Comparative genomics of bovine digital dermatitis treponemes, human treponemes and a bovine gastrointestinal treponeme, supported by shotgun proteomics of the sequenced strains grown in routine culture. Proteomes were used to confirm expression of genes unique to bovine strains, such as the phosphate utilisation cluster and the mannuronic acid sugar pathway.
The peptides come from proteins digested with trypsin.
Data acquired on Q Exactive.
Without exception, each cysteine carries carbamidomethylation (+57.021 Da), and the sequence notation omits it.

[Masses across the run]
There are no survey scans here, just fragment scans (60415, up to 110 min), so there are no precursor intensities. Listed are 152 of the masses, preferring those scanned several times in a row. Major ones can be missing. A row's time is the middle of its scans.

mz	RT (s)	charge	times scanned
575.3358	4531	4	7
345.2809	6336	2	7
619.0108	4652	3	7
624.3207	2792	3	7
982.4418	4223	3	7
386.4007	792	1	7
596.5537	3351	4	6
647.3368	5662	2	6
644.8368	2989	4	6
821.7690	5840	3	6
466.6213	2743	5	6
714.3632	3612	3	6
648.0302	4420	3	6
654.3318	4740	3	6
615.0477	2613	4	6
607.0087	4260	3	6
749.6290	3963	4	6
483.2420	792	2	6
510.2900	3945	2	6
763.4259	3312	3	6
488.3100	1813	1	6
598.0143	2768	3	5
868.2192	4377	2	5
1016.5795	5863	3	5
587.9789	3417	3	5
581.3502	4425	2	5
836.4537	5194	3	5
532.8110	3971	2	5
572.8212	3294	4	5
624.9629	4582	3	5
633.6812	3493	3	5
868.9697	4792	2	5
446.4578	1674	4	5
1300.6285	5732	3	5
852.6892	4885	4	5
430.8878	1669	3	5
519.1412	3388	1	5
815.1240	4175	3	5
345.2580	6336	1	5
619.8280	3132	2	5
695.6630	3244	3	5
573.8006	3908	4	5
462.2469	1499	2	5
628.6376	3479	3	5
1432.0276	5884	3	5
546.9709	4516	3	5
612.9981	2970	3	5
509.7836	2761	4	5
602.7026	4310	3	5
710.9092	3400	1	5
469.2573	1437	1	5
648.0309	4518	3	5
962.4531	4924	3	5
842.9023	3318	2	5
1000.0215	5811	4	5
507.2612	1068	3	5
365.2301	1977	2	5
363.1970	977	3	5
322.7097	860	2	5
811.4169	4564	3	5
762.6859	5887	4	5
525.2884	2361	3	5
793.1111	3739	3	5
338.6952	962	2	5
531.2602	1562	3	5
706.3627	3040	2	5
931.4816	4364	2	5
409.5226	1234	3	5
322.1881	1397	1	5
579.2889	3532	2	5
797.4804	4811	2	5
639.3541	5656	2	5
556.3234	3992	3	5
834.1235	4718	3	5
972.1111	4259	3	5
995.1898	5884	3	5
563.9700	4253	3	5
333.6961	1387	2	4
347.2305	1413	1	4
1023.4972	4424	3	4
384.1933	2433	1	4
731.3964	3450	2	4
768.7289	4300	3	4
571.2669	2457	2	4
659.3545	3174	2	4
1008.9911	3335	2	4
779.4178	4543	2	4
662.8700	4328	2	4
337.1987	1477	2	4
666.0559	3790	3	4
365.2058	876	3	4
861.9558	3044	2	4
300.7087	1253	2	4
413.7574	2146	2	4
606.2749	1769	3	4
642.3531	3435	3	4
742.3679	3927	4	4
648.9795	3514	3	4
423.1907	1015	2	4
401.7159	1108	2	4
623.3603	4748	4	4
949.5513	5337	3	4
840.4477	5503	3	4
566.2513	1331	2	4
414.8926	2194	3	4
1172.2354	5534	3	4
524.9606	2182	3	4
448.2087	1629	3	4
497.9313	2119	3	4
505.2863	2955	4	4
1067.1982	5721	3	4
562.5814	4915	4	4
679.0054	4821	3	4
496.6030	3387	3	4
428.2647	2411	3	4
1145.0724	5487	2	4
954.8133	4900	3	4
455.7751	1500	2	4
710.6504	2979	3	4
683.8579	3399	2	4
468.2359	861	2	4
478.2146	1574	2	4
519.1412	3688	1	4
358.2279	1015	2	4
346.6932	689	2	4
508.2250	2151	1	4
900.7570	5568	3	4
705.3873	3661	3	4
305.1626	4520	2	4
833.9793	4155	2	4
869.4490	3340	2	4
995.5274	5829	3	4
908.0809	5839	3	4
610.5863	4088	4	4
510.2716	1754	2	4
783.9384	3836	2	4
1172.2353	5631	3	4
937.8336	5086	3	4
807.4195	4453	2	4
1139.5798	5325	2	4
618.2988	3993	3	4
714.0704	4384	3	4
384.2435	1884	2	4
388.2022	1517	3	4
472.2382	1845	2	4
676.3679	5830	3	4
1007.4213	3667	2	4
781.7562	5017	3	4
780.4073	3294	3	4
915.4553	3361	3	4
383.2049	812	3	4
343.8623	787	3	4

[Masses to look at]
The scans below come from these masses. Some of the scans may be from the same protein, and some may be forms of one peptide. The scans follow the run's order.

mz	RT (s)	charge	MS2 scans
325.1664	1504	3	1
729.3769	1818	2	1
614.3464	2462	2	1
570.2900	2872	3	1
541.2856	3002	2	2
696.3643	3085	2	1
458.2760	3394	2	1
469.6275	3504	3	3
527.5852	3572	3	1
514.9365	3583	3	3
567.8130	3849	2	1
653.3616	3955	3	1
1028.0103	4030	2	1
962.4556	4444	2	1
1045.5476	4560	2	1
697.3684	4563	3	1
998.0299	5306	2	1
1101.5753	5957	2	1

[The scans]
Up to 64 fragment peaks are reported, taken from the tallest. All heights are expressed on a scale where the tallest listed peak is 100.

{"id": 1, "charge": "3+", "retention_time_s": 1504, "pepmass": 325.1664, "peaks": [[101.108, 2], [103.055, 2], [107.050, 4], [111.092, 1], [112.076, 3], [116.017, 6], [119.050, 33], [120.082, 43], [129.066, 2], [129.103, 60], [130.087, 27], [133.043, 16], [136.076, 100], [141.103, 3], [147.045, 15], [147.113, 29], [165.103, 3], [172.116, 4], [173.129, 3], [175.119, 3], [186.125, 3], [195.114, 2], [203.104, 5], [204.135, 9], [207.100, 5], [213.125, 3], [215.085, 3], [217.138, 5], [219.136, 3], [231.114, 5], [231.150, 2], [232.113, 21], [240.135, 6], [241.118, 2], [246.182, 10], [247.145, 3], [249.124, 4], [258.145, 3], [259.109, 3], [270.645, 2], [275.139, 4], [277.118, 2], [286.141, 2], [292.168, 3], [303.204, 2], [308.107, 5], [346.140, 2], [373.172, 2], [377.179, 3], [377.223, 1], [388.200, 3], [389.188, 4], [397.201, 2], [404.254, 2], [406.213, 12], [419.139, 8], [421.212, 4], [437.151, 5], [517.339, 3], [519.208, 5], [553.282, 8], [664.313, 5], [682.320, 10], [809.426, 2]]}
Explained peaks: y1 +K = 147.113, y5 = 682.320, b2 +KY = 292.168, y1-H2O = 129.103, y1-NH3 = 130.087, y5-H2O = 664.313, b2-NH3 = 275.139, a1 = 101.108, Imm-F = 120.082, Imm-C(cam) = 133.043, Imm-Y = 136.076
Suggested sequence: KYCEVFK - 0.45 or KYECVFK - 0.10 or another sequence or form - 0.45
These differ by one swap of neighbours.
From: Helix-turn-helix (SAMN04487775_107191, A0A1I3LTP7, Treponema bryantii), if the peptide is right

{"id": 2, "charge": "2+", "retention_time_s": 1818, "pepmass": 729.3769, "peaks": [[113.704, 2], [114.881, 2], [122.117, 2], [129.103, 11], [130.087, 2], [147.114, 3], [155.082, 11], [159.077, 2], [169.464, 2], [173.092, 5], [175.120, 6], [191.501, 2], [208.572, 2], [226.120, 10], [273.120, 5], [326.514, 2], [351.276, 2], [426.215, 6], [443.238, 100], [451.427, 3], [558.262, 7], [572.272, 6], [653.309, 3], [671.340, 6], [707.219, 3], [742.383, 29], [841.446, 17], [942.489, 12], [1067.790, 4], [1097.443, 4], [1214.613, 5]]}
Explained peaks: y1 +R = 175.120, y4 +PNG = 443.238, y5 +D = 558.262, y6 +I = 671.340, y7 +A = 742.383, y8 +V = 841.446, y9 +T = 942.489, y12 +SGQ = 1214.613, b2 +AT = 173.092, y4-NH3 = 426.215, b2-H2O = 155.082, b3-H2O = 226.120, int AS = 159.077, int SGQ = 273.120
Suggested sequence: ATASGQTVAIDPNGR - 0.99
From: Apolipoprotein N-acyltransferase (lnt, A0A0B7GZY8, Treponema phagedenis)

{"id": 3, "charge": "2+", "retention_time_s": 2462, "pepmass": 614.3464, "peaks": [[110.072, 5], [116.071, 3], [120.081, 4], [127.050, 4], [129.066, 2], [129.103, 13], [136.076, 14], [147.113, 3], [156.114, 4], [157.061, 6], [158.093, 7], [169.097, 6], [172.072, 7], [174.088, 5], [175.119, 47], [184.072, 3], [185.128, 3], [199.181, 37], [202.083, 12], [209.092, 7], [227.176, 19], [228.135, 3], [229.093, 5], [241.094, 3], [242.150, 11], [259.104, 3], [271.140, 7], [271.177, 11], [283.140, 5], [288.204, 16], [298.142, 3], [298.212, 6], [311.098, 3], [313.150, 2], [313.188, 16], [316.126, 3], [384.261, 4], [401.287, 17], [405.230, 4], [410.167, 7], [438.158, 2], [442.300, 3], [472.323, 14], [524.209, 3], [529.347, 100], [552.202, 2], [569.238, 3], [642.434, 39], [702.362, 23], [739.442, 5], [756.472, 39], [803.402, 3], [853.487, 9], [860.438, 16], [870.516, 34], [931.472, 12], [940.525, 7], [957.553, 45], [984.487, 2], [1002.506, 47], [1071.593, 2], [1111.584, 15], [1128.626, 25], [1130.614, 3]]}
Explained peaks: y1 +R = 175.119, y2 +I = 288.204, y3 +I = 401.287, y4 +A = 472.323, y5 +G = 529.347, y6 +L = 642.434, y7 +N = 756.472, y8 +N = 870.516, y9 +S = 957.553, y10 +N = 1071.593, y11 +G = 1128.626, b3 +VGN = 271.140, y1-NH3 = 158.093, y2-NH3 = 271.177, y3-NH3 = 384.261, y7-NH3 = 739.442, y8-NH3 = 853.487, y9-NH3 = 940.525, y11-NH3 = 1111.584, b6-NH3 = 569.238, a2 = 129.103, int GA = 129.066, int GN = 172.072, int NS-CO = 174.088, int NS-H2O = 184.072, int AI = 185.128, int NS = 202.083, int NL = 228.135, int NN = 229.093, int GNS-H2O = 241.094, int LGA = 242.150, int GNS = 259.104, int NSN = 316.126
Suggested sequence: VGNSNNLGAIIR - 0.99
From: RNA methyltransferase (FUT82_13340, A0A0B7GWY4, Treponema phagedenis)
Likely interfering peptide: IIAAGTPAEVMR, charge 2, m/z 614.84; its peaks: b2 = 227.176, b3 = 298.212, y3 = 405.230, y6 = 702.362, y9 = 931.472, y10 = 1002.506

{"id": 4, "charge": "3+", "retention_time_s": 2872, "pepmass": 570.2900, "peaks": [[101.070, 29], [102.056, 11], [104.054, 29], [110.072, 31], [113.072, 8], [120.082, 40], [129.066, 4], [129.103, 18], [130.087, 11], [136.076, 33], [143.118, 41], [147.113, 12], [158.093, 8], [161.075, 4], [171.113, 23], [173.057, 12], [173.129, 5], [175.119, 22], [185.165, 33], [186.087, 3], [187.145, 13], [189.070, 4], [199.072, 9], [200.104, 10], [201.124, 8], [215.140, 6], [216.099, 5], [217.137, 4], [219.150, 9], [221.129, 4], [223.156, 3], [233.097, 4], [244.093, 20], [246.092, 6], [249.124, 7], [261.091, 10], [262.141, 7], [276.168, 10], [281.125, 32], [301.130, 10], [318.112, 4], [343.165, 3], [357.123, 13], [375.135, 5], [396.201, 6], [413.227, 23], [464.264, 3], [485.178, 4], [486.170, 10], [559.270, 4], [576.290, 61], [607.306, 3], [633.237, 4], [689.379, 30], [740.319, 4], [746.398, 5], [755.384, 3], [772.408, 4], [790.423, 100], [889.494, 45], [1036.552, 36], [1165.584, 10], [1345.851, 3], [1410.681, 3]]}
Explained peaks: y1 +R = 175.119, y2 +T = 276.168, y3 +H = 413.227, y4 +Y = 576.290, y5 +I = 689.379, y6 +T = 790.423, y7 +V = 889.494, y8 +F = 1036.552, y12 = 1410.681, b2 +VA = 171.113, y1-NH3 = 158.093, y3-NH3 = 396.201, y4-NH3 = 559.270, y6-H2O = 772.408, a2 = 143.118, int GM-CO = 161.075, int VT-CO = 173.129, int QG = 186.087, int TI-CO = 187.145, int GM = 189.070, int AQ = 200.104, int VT = 201.124, int TI = 215.140, int ME-CO = 233.097, int GGM = 246.092, int ME = 261.091, int YH = 301.130, int GME = 318.112, int GGME = 375.135, Imm-Q = 101.070, Imm-E = 102.056, Imm-M = 104.054, Imm-H = 110.072, Imm-F = 120.082, Imm-Y = 136.076
Suggested sequence: VAQGGMEFVTIYHTR - 0.99
From: RNA methyltransferase (FUT82_13340, A0A0B7GWY4, Treponema phagedenis)

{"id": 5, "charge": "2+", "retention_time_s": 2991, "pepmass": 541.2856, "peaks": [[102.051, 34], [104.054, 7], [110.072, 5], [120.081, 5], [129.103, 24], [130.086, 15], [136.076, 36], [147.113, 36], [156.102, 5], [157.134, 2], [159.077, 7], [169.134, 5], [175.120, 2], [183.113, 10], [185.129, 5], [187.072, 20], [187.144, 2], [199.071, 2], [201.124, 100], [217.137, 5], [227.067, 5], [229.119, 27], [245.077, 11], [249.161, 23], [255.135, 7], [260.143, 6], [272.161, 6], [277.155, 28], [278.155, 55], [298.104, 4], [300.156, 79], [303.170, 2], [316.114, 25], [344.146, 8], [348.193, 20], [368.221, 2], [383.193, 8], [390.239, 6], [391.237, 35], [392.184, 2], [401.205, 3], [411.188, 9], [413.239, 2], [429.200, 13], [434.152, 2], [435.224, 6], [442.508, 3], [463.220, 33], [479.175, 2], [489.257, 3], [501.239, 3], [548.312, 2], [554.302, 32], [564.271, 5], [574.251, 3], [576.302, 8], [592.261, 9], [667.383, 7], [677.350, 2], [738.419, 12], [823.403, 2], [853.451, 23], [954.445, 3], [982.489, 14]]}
Explained peaks: y1 +K = 147.113, y2 +M = 278.155, y3 +L = 391.237, y4 +Y = 554.302, y5 +L = 667.383, y6 +A = 738.419, y7 +D = 853.451, y8 +E = 982.489, b2 +VE = 229.119, b3 +D = 344.146, y1-H2O = 129.103, y1-NH3 = 130.086, y2-H2O = 260.143, a2 = 201.124, int AL-CO = 157.134, int DA-CO = 159.077, int AL = 185.129, int DA = 187.072, int ED-H2O = 227.067, int ED = 245.077, int LY-CO = 249.161, int LY = 277.155, int EDA-H2O = 298.104, int DAL = 300.156, int EDA = 316.114, int ALY = 348.193, int LYL = 390.239, int EDAL = 429.200, int DALY = 463.220, Imm-M = 104.054, Imm-Y = 136.076
Suggested sequence: VEDALYLMK - 0.99
From: NAD(P)-dependent alcohol dehydrogenase (adh, A0A0B7H1Q9, Treponema phagedenis)

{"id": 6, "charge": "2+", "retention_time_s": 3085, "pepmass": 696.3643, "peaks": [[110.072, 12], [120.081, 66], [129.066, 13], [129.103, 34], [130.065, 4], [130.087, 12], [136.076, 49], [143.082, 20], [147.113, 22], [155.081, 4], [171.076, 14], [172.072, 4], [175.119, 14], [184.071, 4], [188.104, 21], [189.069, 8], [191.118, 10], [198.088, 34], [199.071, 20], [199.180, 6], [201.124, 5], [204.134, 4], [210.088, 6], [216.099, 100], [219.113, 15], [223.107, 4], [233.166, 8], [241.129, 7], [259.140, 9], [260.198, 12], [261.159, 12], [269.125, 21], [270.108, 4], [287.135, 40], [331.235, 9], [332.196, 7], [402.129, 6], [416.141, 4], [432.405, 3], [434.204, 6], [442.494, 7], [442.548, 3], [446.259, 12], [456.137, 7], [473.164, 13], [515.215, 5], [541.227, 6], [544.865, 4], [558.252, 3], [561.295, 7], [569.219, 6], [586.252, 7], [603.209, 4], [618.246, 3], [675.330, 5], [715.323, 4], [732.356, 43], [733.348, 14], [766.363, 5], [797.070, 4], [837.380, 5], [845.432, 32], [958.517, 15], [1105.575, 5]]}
Explained peaks: y1 +K = 147.113, y2 +I = 260.198, y3 +A = 331.235, y4 +D = 446.259, y5 +D = 561.295, y6 +N = 675.330, y7 +G = 732.356, y8 +I = 845.432, y9 +L = 958.517, y10 +F = 1105.575, b2 +NT = 216.099, b3 +A = 287.135, b4 +F = 434.204, y1-H2O = 129.103, y1-NH3 = 130.087, y7-NH3 = 715.323, b2-H2O = 198.088, b2-NH3 = 199.071, b3-H2O = 269.125, b3-NH3 = 270.108, a2 = 188.104, a3 = 259.140, int GN = 172.072, int AF-CO = 191.118, int AF = 219.113, int FL-CO = 233.166, int FL = 261.159, int AFL = 332.196, int GNDD = 402.129, int NDDA = 416.141, Imm-F = 120.081
Suggested sequence: NTAFLIGNDDAIK - 0.99
From: Apolipoprotein N-acyltransferase (lnt, A0A0B7GZY8, Treponema phagedenis)

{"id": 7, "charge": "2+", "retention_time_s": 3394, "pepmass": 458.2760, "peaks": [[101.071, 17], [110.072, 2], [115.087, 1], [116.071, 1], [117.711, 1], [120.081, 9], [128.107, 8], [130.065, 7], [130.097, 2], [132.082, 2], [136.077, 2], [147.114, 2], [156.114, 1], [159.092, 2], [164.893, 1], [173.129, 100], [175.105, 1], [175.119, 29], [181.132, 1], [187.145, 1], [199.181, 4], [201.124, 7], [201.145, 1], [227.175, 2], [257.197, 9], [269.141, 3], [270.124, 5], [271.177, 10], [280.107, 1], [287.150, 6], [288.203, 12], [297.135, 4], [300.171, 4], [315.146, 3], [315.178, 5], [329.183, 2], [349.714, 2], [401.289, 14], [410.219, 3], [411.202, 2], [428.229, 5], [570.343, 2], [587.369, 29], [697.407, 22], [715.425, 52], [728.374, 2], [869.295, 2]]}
Explained peaks: y1 +R = 175.119, y2 +L = 288.203, y3 +L = 401.289, y4 +W = 587.369, y5 +Q = 715.425, b2 +SI = 201.124, b3 +Q = 329.183, y2-NH3 = 271.177, y4-NH3 = 570.343, a2 = 173.129, int LL-CO = 199.181, int LL = 227.175, int QW-CO = 287.150, int WL = 300.171, int QW = 315.146, int IQW = 428.229, Imm-Q = 101.071, Imm-W = 159.092
Suggested sequence: SIQWLLR - 0.99
From: RNA methyltransferase (FUT82_13340, A0A0B7GWY4, Treponema phagedenis)

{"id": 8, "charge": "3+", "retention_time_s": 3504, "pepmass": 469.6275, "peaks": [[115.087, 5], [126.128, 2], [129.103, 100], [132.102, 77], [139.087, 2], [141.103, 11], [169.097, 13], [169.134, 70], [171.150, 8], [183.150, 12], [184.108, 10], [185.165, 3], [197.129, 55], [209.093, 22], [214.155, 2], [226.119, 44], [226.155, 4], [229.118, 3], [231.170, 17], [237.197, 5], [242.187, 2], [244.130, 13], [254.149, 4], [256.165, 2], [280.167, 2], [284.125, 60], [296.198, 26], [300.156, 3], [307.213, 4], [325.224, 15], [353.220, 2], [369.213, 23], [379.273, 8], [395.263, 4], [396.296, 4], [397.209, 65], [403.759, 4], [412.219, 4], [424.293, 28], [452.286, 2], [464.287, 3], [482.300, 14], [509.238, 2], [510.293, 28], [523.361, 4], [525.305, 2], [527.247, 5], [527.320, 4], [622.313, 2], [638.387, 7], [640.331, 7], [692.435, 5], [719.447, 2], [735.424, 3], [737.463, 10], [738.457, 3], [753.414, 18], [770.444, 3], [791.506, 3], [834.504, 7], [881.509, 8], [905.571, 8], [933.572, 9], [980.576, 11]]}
Explained peaks: y1 +I = 132.102, y2 +V = 231.170, b2 +DK = 244.130, b4 +PA = 412.219, b5 +D = 527.247, b6 +L = 640.331, b7 +I = 753.414, b8 +K = 881.509, b12^2+ = 638.387, b2-H2O = 226.119, b5-H2O = 509.238, int PAD = 284.125, int PVV = 296.198, int ADL = 300.156, int KPV = 325.224, int PVVV = 395.263, int PADL = 397.209, int KPVV = 424.293, int PADLI = 510.293
Suggested sequence: DKPADLIKPVVVI - 0.99
From: NAD(P)-dependent alcohol dehydrogenase (adh, A0A0B7H1Q9, Treponema phagedenis)

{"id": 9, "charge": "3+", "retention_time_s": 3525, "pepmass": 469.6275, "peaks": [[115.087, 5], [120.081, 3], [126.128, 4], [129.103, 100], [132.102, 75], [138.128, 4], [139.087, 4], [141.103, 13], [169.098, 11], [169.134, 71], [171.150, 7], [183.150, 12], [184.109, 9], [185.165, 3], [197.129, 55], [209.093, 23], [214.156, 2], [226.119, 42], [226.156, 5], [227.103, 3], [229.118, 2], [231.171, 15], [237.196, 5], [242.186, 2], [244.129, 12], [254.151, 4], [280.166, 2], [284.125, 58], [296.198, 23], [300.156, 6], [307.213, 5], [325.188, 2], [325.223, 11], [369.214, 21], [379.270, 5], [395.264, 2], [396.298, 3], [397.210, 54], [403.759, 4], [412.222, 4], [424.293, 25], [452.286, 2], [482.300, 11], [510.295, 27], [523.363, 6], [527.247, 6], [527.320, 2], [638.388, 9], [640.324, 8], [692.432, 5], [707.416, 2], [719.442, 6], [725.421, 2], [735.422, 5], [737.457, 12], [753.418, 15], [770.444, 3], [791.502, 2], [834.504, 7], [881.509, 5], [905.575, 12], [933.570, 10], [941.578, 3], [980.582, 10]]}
Same precursor as scan 8 and at about the same time. Shared peaks include that scan's b2, b4, b5, b7, b8, b12^2+, y1 and y2.
Explained peaks: y1 +I = 132.102, y2 +V = 231.171, b2 +DK = 244.129, b4 +PA = 412.222, b5 +D = 527.247, b7 +LI = 753.418, b8 +K = 881.509, b12^2+ = 638.388, b2-H2O = 226.119, b2-NH3 = 227.103, a7 = 725.421, int PAD = 284.125, int PVV = 296.198, int ADL = 300.156, int KPV = 325.223, int PVVV = 395.264, int PADL = 397.210, int KPVV = 424.293, int PADLI = 510.295
Suggested sequence: DKPADLIKPVVVI - 0.98
From: NAD(P)-dependent alcohol dehydrogenase (adh, A0A0B7H1Q9, Treponema phagedenis)

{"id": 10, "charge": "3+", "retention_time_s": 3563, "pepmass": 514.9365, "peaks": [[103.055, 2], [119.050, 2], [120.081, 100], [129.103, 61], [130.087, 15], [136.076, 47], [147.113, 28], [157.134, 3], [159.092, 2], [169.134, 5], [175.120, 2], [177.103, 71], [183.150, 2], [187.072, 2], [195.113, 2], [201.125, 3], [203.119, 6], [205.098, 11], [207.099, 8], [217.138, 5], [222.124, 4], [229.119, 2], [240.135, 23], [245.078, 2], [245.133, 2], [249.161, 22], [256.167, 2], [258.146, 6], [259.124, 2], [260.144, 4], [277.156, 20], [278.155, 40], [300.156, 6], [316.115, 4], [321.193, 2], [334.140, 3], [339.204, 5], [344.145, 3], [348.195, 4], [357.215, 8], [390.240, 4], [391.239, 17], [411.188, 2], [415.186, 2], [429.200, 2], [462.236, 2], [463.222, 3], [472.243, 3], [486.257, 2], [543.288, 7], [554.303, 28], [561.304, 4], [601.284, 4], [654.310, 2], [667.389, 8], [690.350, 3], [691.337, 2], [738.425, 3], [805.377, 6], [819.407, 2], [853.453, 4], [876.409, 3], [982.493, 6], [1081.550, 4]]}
Relative to scan 5, this peptide measures about 461.23 Da heavier. Shared peaks include that scan's y1, y2, y3, y4, y5, y6, y7 and y8. Moved by the same mass: scan 5's b2 to 690.350 (b6 here), b3 to 805.377 (b7 here).
Explained peaks: y1 +K = 147.113, y2 +M = 278.155, y3 +L = 391.239, y4 +Y = 554.303, y5 +L = 667.389, y6 +A = 738.425, y7 +D = 853.453, y8 +E = 982.493, b2 +GF = 205.098, b3 +E = 334.140, b4 +K = 462.236, b5 +V = 561.304, b6 +E = 690.350, b7 +D = 805.377, b8 +A = 876.409, y1-H2O = 129.103, y1-NH3 = 130.087, y2-H2O = 260.144, b5-H2O = 543.288, a2 = 177.103, int DA = 187.072, int VE-CO = 201.125, int LM-CO = 217.138, int VE = 229.119, int EK-H2O = 240.135, int ED = 245.078, int LM = 245.133, int LY-CO = 249.161, int EK = 258.146, int LY = 277.156, int DAL = 300.156, int EDA = 316.115, int EKV-H2O = 339.204, int VED = 344.145, int ALY = 348.195, int EKV = 357.215, int LYL = 390.240, int VEDA = 415.186, int EDAL = 429.200, int DALY = 463.222, int KVED = 472.243, int EKVE = 486.257, Imm-F = 120.081, Imm-Y = 136.076
Suggested sequence: GFEKVEDALYLMK - 0.99
From: NAD(P)-dependent alcohol dehydrogenase (adh, A0A0B7H1Q9, Treponema phagedenis)

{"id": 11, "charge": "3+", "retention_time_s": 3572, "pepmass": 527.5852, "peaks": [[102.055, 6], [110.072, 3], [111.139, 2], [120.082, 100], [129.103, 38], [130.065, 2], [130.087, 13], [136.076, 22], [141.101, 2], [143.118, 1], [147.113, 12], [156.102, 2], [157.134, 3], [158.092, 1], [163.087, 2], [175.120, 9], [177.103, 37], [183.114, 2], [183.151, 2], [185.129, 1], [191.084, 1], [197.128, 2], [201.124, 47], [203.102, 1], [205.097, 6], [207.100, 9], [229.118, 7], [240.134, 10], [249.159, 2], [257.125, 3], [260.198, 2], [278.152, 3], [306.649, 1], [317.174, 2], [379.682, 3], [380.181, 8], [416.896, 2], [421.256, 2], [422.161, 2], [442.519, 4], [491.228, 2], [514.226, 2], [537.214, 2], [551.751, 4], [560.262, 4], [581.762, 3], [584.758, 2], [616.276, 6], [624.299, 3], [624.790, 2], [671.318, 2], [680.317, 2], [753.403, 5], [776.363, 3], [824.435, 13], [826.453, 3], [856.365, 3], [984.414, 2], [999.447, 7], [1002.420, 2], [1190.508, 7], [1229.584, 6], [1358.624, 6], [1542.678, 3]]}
Against scan 10, the neutral mass is about 37.95 Da heavier. Shared peaks include scan 10's b2, y1 and y2.
Explained peaks: y1 +K = 147.113, y2 +M = 278.152, y9^2+ = 560.262, y10^2+ +K = 624.299, b2 +GF = 205.097, b7^2+ = 422.161, b9^2+ +AL = 514.226, b10 +Y = 1190.508, y1-H2O = 129.103, y1-NH3 = 130.087, y8-H2O = 1002.420, y9-NH3^2+ = 551.751, y10-H2O = 1229.584, y11-H2O = 1358.624, y11-NH3^2+ = 680.317, a2 = 177.103, int AL-CO = 157.134, int AL = 185.129, Imm-E = 102.055, Imm-F = 120.082, Imm-Y = 136.076
Suggested sequence: GFEKVEDALYLMK with a calcium ion in place of two protons (+37.947 Da); the site is not settled - 0.90
From: NAD(P)-dependent alcohol dehydrogenase (adh, A0A0B7H1Q9, Treponema phagedenis)

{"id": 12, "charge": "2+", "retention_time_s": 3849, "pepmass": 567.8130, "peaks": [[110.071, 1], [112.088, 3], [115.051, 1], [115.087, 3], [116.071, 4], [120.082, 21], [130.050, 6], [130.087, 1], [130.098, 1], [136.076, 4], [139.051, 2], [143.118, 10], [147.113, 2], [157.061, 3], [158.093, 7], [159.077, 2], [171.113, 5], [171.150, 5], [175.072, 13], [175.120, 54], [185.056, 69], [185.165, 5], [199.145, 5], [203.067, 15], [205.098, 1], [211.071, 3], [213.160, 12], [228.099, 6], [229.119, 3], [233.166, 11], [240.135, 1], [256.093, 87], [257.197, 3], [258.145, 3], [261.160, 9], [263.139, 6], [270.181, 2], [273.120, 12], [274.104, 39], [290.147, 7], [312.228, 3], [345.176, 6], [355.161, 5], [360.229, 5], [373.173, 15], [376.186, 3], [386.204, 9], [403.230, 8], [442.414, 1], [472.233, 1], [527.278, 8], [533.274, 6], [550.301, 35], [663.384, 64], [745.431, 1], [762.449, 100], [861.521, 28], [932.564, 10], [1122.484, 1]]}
Explained peaks: y1 +R = 175.120, y2 +D = 290.147, y3 +L = 403.230, y4 +F = 550.301, y5 +L = 663.384, y6 +V = 762.449, y7 +V = 861.521, y8 +A = 932.564, b2 +DS = 203.067, b3 +A = 274.104, b4 +V = 373.173, y1-NH3 = 158.093, y2-NH3 = 273.120, y3-NH3 = 386.204, y4-NH3 = 533.274, y6-NH3 = 745.431, b2-H2O = 185.056, b3-H2O = 256.093, b4-H2O = 355.161, a2 = 175.072, a4 = 345.176, int AV-CO = 143.118, int SA = 159.077, int AV = 171.113, int VV-CO = 171.150, int VL-CO = 185.165, int VV = 199.145, int VL = 213.160, int LD = 229.119, int LF-CO = 233.166, int SAV-H2O = 240.135, int SAV = 258.145, int LF = 261.160, int AVV = 270.181, int VVL = 312.228, int VLF = 360.229, int FLD = 376.186, Imm-R-NH3 = 112.088, Imm-F = 120.082
Suggested sequence: DSAVVLFLDR - 0.99
From: RNA methyltransferase (FUT82_13340, A0A0B7GWY4, Treponema phagedenis)

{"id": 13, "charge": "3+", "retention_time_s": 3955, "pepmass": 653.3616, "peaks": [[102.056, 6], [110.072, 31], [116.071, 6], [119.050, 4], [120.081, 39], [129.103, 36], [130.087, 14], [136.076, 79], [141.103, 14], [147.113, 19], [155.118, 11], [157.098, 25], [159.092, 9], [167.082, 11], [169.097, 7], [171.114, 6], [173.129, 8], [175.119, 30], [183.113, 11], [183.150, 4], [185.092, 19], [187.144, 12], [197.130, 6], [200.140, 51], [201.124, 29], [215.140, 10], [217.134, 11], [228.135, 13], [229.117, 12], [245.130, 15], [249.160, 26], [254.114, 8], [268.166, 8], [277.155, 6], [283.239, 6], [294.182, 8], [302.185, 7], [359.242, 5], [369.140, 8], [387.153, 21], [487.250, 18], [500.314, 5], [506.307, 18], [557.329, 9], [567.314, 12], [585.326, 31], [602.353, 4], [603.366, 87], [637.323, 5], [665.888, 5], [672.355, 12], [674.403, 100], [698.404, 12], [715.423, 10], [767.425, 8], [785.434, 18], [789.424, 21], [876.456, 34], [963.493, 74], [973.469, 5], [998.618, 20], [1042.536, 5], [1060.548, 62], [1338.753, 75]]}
Explained peaks: y1 +R = 175.119, y3 +IA = 359.242, y4 +F = 506.307, y5 +P = 603.366, y5^2+ = 302.185, y6 +A = 674.403, y7 +D = 789.424, y8 +S = 876.456, y9 +S = 963.493, y10 +P = 1060.548, b2 +DL = 229.117, b5 +DKI = 585.326, b6 +I = 698.404, b7 +S = 785.434, y10-H2O = 1042.536, b5-H2O = 567.314, b7-H2O = 767.425, a2 = 201.124, a5 = 557.329, int AP-CO = 141.103, int PS-CO = 157.098, int PS-H2O = 167.082, int AP = 169.097, int PS = 185.092, int PF-CO = 217.134, int PF = 245.130, int PSSD = 387.153, Imm-F = 120.081
Suggested sequence: DLDKIISIPSSDAPFIAR - 0.99
From: Tetratricopeptide repeat protein (FUT82_04095, A0A0B7GWY1, Treponema phagedenis)

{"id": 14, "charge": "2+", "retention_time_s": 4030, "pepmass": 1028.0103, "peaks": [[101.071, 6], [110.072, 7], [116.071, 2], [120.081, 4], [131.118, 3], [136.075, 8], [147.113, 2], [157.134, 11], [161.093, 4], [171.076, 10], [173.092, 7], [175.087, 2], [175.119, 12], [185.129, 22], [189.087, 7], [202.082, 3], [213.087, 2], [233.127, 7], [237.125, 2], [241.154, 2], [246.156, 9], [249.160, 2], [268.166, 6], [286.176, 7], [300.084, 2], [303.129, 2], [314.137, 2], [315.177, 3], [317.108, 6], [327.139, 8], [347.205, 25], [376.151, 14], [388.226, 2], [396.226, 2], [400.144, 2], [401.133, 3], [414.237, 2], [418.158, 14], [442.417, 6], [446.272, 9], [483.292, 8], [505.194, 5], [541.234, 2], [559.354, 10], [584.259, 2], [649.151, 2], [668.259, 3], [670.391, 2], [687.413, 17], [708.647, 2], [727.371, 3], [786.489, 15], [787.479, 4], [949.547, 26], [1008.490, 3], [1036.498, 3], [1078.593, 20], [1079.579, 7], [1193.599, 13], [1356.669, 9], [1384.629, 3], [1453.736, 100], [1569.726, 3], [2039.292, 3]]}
Explained peaks: y1 +R = 175.119, y2 +A = 246.156, y3 +T = 347.205, y4 +V = 446.272, y5 +L = 559.354, y6 +Q = 687.413, y7 +V = 786.489, y8 +Y = 949.547, y9 +E = 1078.593, y10 +D = 1193.599, y11 +Y = 1356.669, y12 +P = 1453.736, y12^2+ = 727.371, b2 +LA = 185.129, b3 +T = 286.176, y6-NH3 = 670.391, b3-H2O = 268.166, b6-H2O = 584.259, a2 = 157.134, int TS-CO = 161.093, int TS-H2O = 171.076, int AT = 173.092, int TS = 189.087, int SN = 202.082, int DP = 213.087, int TSN = 303.129, int SND = 317.108, int DPY = 376.151, int TSND = 418.158, int PYDE = 505.194, int PYDEY = 668.259, Imm-Q = 101.071, Imm-Y = 136.075
Suggested sequence: LATSNDPYDEYVQLVTAR - 0.99
From: Tetratricopeptide repeat protein (FUT82_04095, A0A0B7GWY1, Treponema phagedenis)

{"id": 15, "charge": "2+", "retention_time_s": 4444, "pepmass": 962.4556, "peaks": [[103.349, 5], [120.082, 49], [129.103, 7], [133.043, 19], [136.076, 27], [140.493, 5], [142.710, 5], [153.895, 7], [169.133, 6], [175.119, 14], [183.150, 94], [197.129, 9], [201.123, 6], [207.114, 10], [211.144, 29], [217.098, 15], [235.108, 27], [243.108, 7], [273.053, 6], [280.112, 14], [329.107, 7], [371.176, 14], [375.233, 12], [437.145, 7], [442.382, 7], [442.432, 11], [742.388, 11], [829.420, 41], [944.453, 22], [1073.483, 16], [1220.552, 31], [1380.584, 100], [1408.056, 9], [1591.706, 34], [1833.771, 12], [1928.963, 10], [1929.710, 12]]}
Explained peaks: y1 +R = 175.119, y3 +IS = 375.233, y6 +FGY = 742.388, y7 +S = 829.420, y8 +D = 944.453, y9 +E = 1073.483, y10 +F = 1220.552, y11 +C = 1380.584, b2 +FS = 235.108, b2-H2O = 217.098, a2 = 207.114, int VP-CO = 169.133, int PI-CO = 183.150, int VP = 197.129, int IS = 201.123, int PI = 211.144, int PIC = 371.176, int CFE = 437.145, Imm-F = 120.082, Imm-C(cam) = 133.043, Imm-Y = 136.076
Suggested sequence: FSVPICFEDSFGYISR - 0.99
From: Apolipoprotein N-acyltransferase (lnt, A0A0B7GZY8, Treponema phagedenis)

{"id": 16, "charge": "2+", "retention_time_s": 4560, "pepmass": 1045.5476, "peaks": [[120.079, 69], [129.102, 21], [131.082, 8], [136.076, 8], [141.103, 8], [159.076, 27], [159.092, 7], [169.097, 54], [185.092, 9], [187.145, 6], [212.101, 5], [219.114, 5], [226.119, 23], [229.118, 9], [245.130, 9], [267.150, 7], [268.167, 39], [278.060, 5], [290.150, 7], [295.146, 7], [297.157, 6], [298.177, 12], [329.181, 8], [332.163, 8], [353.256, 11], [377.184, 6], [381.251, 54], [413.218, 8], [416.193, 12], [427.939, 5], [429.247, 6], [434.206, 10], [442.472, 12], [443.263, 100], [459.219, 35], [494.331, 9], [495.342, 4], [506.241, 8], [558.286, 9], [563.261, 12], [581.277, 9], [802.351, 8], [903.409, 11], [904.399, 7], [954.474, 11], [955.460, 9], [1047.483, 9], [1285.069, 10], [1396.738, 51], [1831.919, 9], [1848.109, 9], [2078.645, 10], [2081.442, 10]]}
Explained peaks: y4 = 443.263, y5 +D = 558.286, y7 +DE = 802.351, y8 +T = 903.409, y13 = 1396.738, b2 +SA = 159.076, b4 +AF = 377.184, b6 +FG = 581.277, y1-H2O = 129.102, y3-NH3 = 329.181, b3-H2O = 212.101, b5-H2O = 506.241, b6-H2O = 563.261, a2 = 131.082, int GIP = 268.167, int AAF = 290.150, int PQA = 297.157, int IPAV = 381.251, Imm-F = 120.079
Suggested sequence: SAAFFGIPAVIITDEDPQAK - 0.90
From: RNA methyltransferase (FUT82_13340, A0A0B7GWY4, Treponema phagedenis)

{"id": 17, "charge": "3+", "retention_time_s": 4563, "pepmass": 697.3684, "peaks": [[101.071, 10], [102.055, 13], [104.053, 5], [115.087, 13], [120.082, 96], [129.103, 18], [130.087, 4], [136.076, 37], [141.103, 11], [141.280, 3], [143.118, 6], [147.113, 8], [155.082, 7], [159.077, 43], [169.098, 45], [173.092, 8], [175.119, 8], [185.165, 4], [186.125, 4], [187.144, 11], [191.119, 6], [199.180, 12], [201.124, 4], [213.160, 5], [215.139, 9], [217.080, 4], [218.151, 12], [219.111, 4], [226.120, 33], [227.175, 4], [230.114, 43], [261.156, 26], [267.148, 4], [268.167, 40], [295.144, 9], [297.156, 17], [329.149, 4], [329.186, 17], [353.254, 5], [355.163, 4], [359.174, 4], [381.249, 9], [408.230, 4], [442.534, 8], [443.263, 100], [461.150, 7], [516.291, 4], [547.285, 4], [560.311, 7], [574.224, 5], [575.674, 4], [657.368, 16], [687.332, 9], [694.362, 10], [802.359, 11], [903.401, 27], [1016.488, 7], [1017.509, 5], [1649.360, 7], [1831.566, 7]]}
The same neutral mass as scan 16, in a different charge state and at about the same time. The peaks in common include that scan's b2, y4, y7 and y8.
Explained peaks: y1 +K = 147.113, y2 +A = 218.151, y4 +PQ = 443.263, y6 +ED = 687.332, y7 +D = 802.359, y8 +T = 903.401, y9 +I = 1016.488, b2 +SA = 159.077, b3 +A = 230.114, b7 = 694.362, y1-H2O = 129.103, y1-NH3 = 130.087, y2-NH3 = 201.124, y3-NH3 = 329.186, b4-H2O = 359.174, int PA-CO = 141.103, int PA = 169.098, int VI-CO = 185.165, int IT-CO = 187.144, int AF-CO = 191.119, int II-CO = 199.180, int VI = 213.160, int IT = 215.139, int AF = 219.111, int PQ = 226.120, int II = 227.175, int FF-CO = 267.148, int GIP = 268.167, int FF = 295.144, int PQA = 297.156, int IPAV = 381.249, int TDED = 461.150, Imm-Q = 101.071, Imm-E = 102.055, Imm-F = 120.082
Suggested sequence: SAAFFGIPAVIITDEDPQAK - 0.99
From: RNA methyltransferase (FUT82_13340, A0A0B7GWY4, Treponema phagedenis)

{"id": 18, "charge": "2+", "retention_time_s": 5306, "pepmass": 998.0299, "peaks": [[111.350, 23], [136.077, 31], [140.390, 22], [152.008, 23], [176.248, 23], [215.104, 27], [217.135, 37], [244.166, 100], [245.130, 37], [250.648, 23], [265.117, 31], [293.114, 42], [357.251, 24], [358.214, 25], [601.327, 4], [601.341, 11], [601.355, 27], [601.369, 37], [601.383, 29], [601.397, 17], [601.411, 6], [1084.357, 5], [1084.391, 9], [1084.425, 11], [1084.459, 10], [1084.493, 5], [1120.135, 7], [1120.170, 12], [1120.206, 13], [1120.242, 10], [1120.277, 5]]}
Explained peaks: y2 +PK = 244.166, y3 +L = 357.251, y5 +PF = 601.369, b2 +EY = 293.114, a2 = 265.117, int LPF = 358.214, Imm-Y = 136.077
Suggested sequence: EYVDALVAFDASLPFLPK - 0.60 or another sequence or form - 0.40
From: Tetratricopeptide repeat protein (FUT82_04095, A0A0B7GWY1, Treponema phagedenis), if the peptide is right

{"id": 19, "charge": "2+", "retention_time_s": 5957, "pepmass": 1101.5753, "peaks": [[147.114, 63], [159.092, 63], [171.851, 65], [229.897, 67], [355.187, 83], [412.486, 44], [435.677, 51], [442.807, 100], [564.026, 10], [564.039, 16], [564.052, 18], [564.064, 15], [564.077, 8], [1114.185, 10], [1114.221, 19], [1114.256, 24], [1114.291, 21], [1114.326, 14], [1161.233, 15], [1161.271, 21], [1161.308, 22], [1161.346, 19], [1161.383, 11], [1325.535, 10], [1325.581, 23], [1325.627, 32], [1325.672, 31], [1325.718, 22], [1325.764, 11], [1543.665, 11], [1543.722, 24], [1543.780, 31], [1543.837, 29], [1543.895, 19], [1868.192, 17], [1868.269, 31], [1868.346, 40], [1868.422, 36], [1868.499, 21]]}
Explained peaks: none
Suggested sequence: unassigned

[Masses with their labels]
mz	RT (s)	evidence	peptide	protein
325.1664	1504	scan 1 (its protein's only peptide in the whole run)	KYCEVFK (only a guess)	Helix-turn-helix (A0A1I3LTP7), if the peptide is right (rests on one peptide)
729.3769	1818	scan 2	ATASGQTVAIDPNGR	lnt
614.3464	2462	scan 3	VGNSNNLGAIIR	RNA methyltransferase (A0A0B7GWY4)
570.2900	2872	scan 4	VAQGGMEFVTIYHTR	RNA methyltransferase (A0A0B7GWY4)
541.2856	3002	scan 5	VEDALYLMK	adh
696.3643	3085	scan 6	NTAFLIGNDDAIK	lnt
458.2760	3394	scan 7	SIQWLLR	RNA methyltransferase (A0A0B7GWY4)
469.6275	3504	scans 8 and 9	DKPADLIKPVVVI	adh
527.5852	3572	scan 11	GFEKVEDALYLMK, carrying a calcium ion in place of two protons (+37.947 Da) at an undetermined site	adh
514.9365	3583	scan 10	GFEKVEDALYLMK	adh
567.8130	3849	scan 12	DSAVVLFLDR	RNA methyltransferase (A0A0B7GWY4)
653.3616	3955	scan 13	DLDKIISIPSSDAPFIAR	Tetratricopeptide repeat protein (A0A0B7GWY1)
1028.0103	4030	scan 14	LATSNDPYDEYVQLVTAR	Tetratricopeptide repeat protein (A0A0B7GWY1)
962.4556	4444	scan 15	FSVPICFEDSFGYISR	lnt
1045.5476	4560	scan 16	SAAFFGIPAVIITDEDPQAK	RNA methyltransferase (A0A0B7GWY4)
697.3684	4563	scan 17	SAAFFGIPAVIITDEDPQAK	RNA methyltransferase (A0A0B7GWY4)
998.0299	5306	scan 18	EYVDALVAFDASLPFLPK (uncertain)	Tetratricopeptide repeat protein (A0A0B7GWY1), if the peptide is right
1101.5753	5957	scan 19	unknown	-

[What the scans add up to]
- Scans 2, 6 and 15: 3 peptides of Apolipoprotein N-acyltransferase (lnt, A0A0B7GZY8, Treponema phagedenis). These scans cover residues 320-332, 413-428 and 474-488 of its 548 residues.
- Scans 3, 4, 7, 12, 16 and 17: 5 peptides of RNA methyltransferase (FUT82_13340, A0A0B7GWY4, Treponema phagedenis). These scans cover residues 98-139 and 147-168 of its 254 residues.
- Scans 5, 8, 9, 10 and 11: 3 peptides of NAD(P)-dependent alcohol dehydrogenase (adh, A0A0B7H1Q9, Treponema phagedenis). These scans cover residues 326-351 of its 351 residues.
- Scans 13 and 14: 2 peptides of Tetratricopeptide repeat protein (FUT82_04095, A0A0B7GWY1, Treponema phagedenis). These scans cover residues 64-81 and 105-122 of its 349 residues. Scan 18 may belong here too.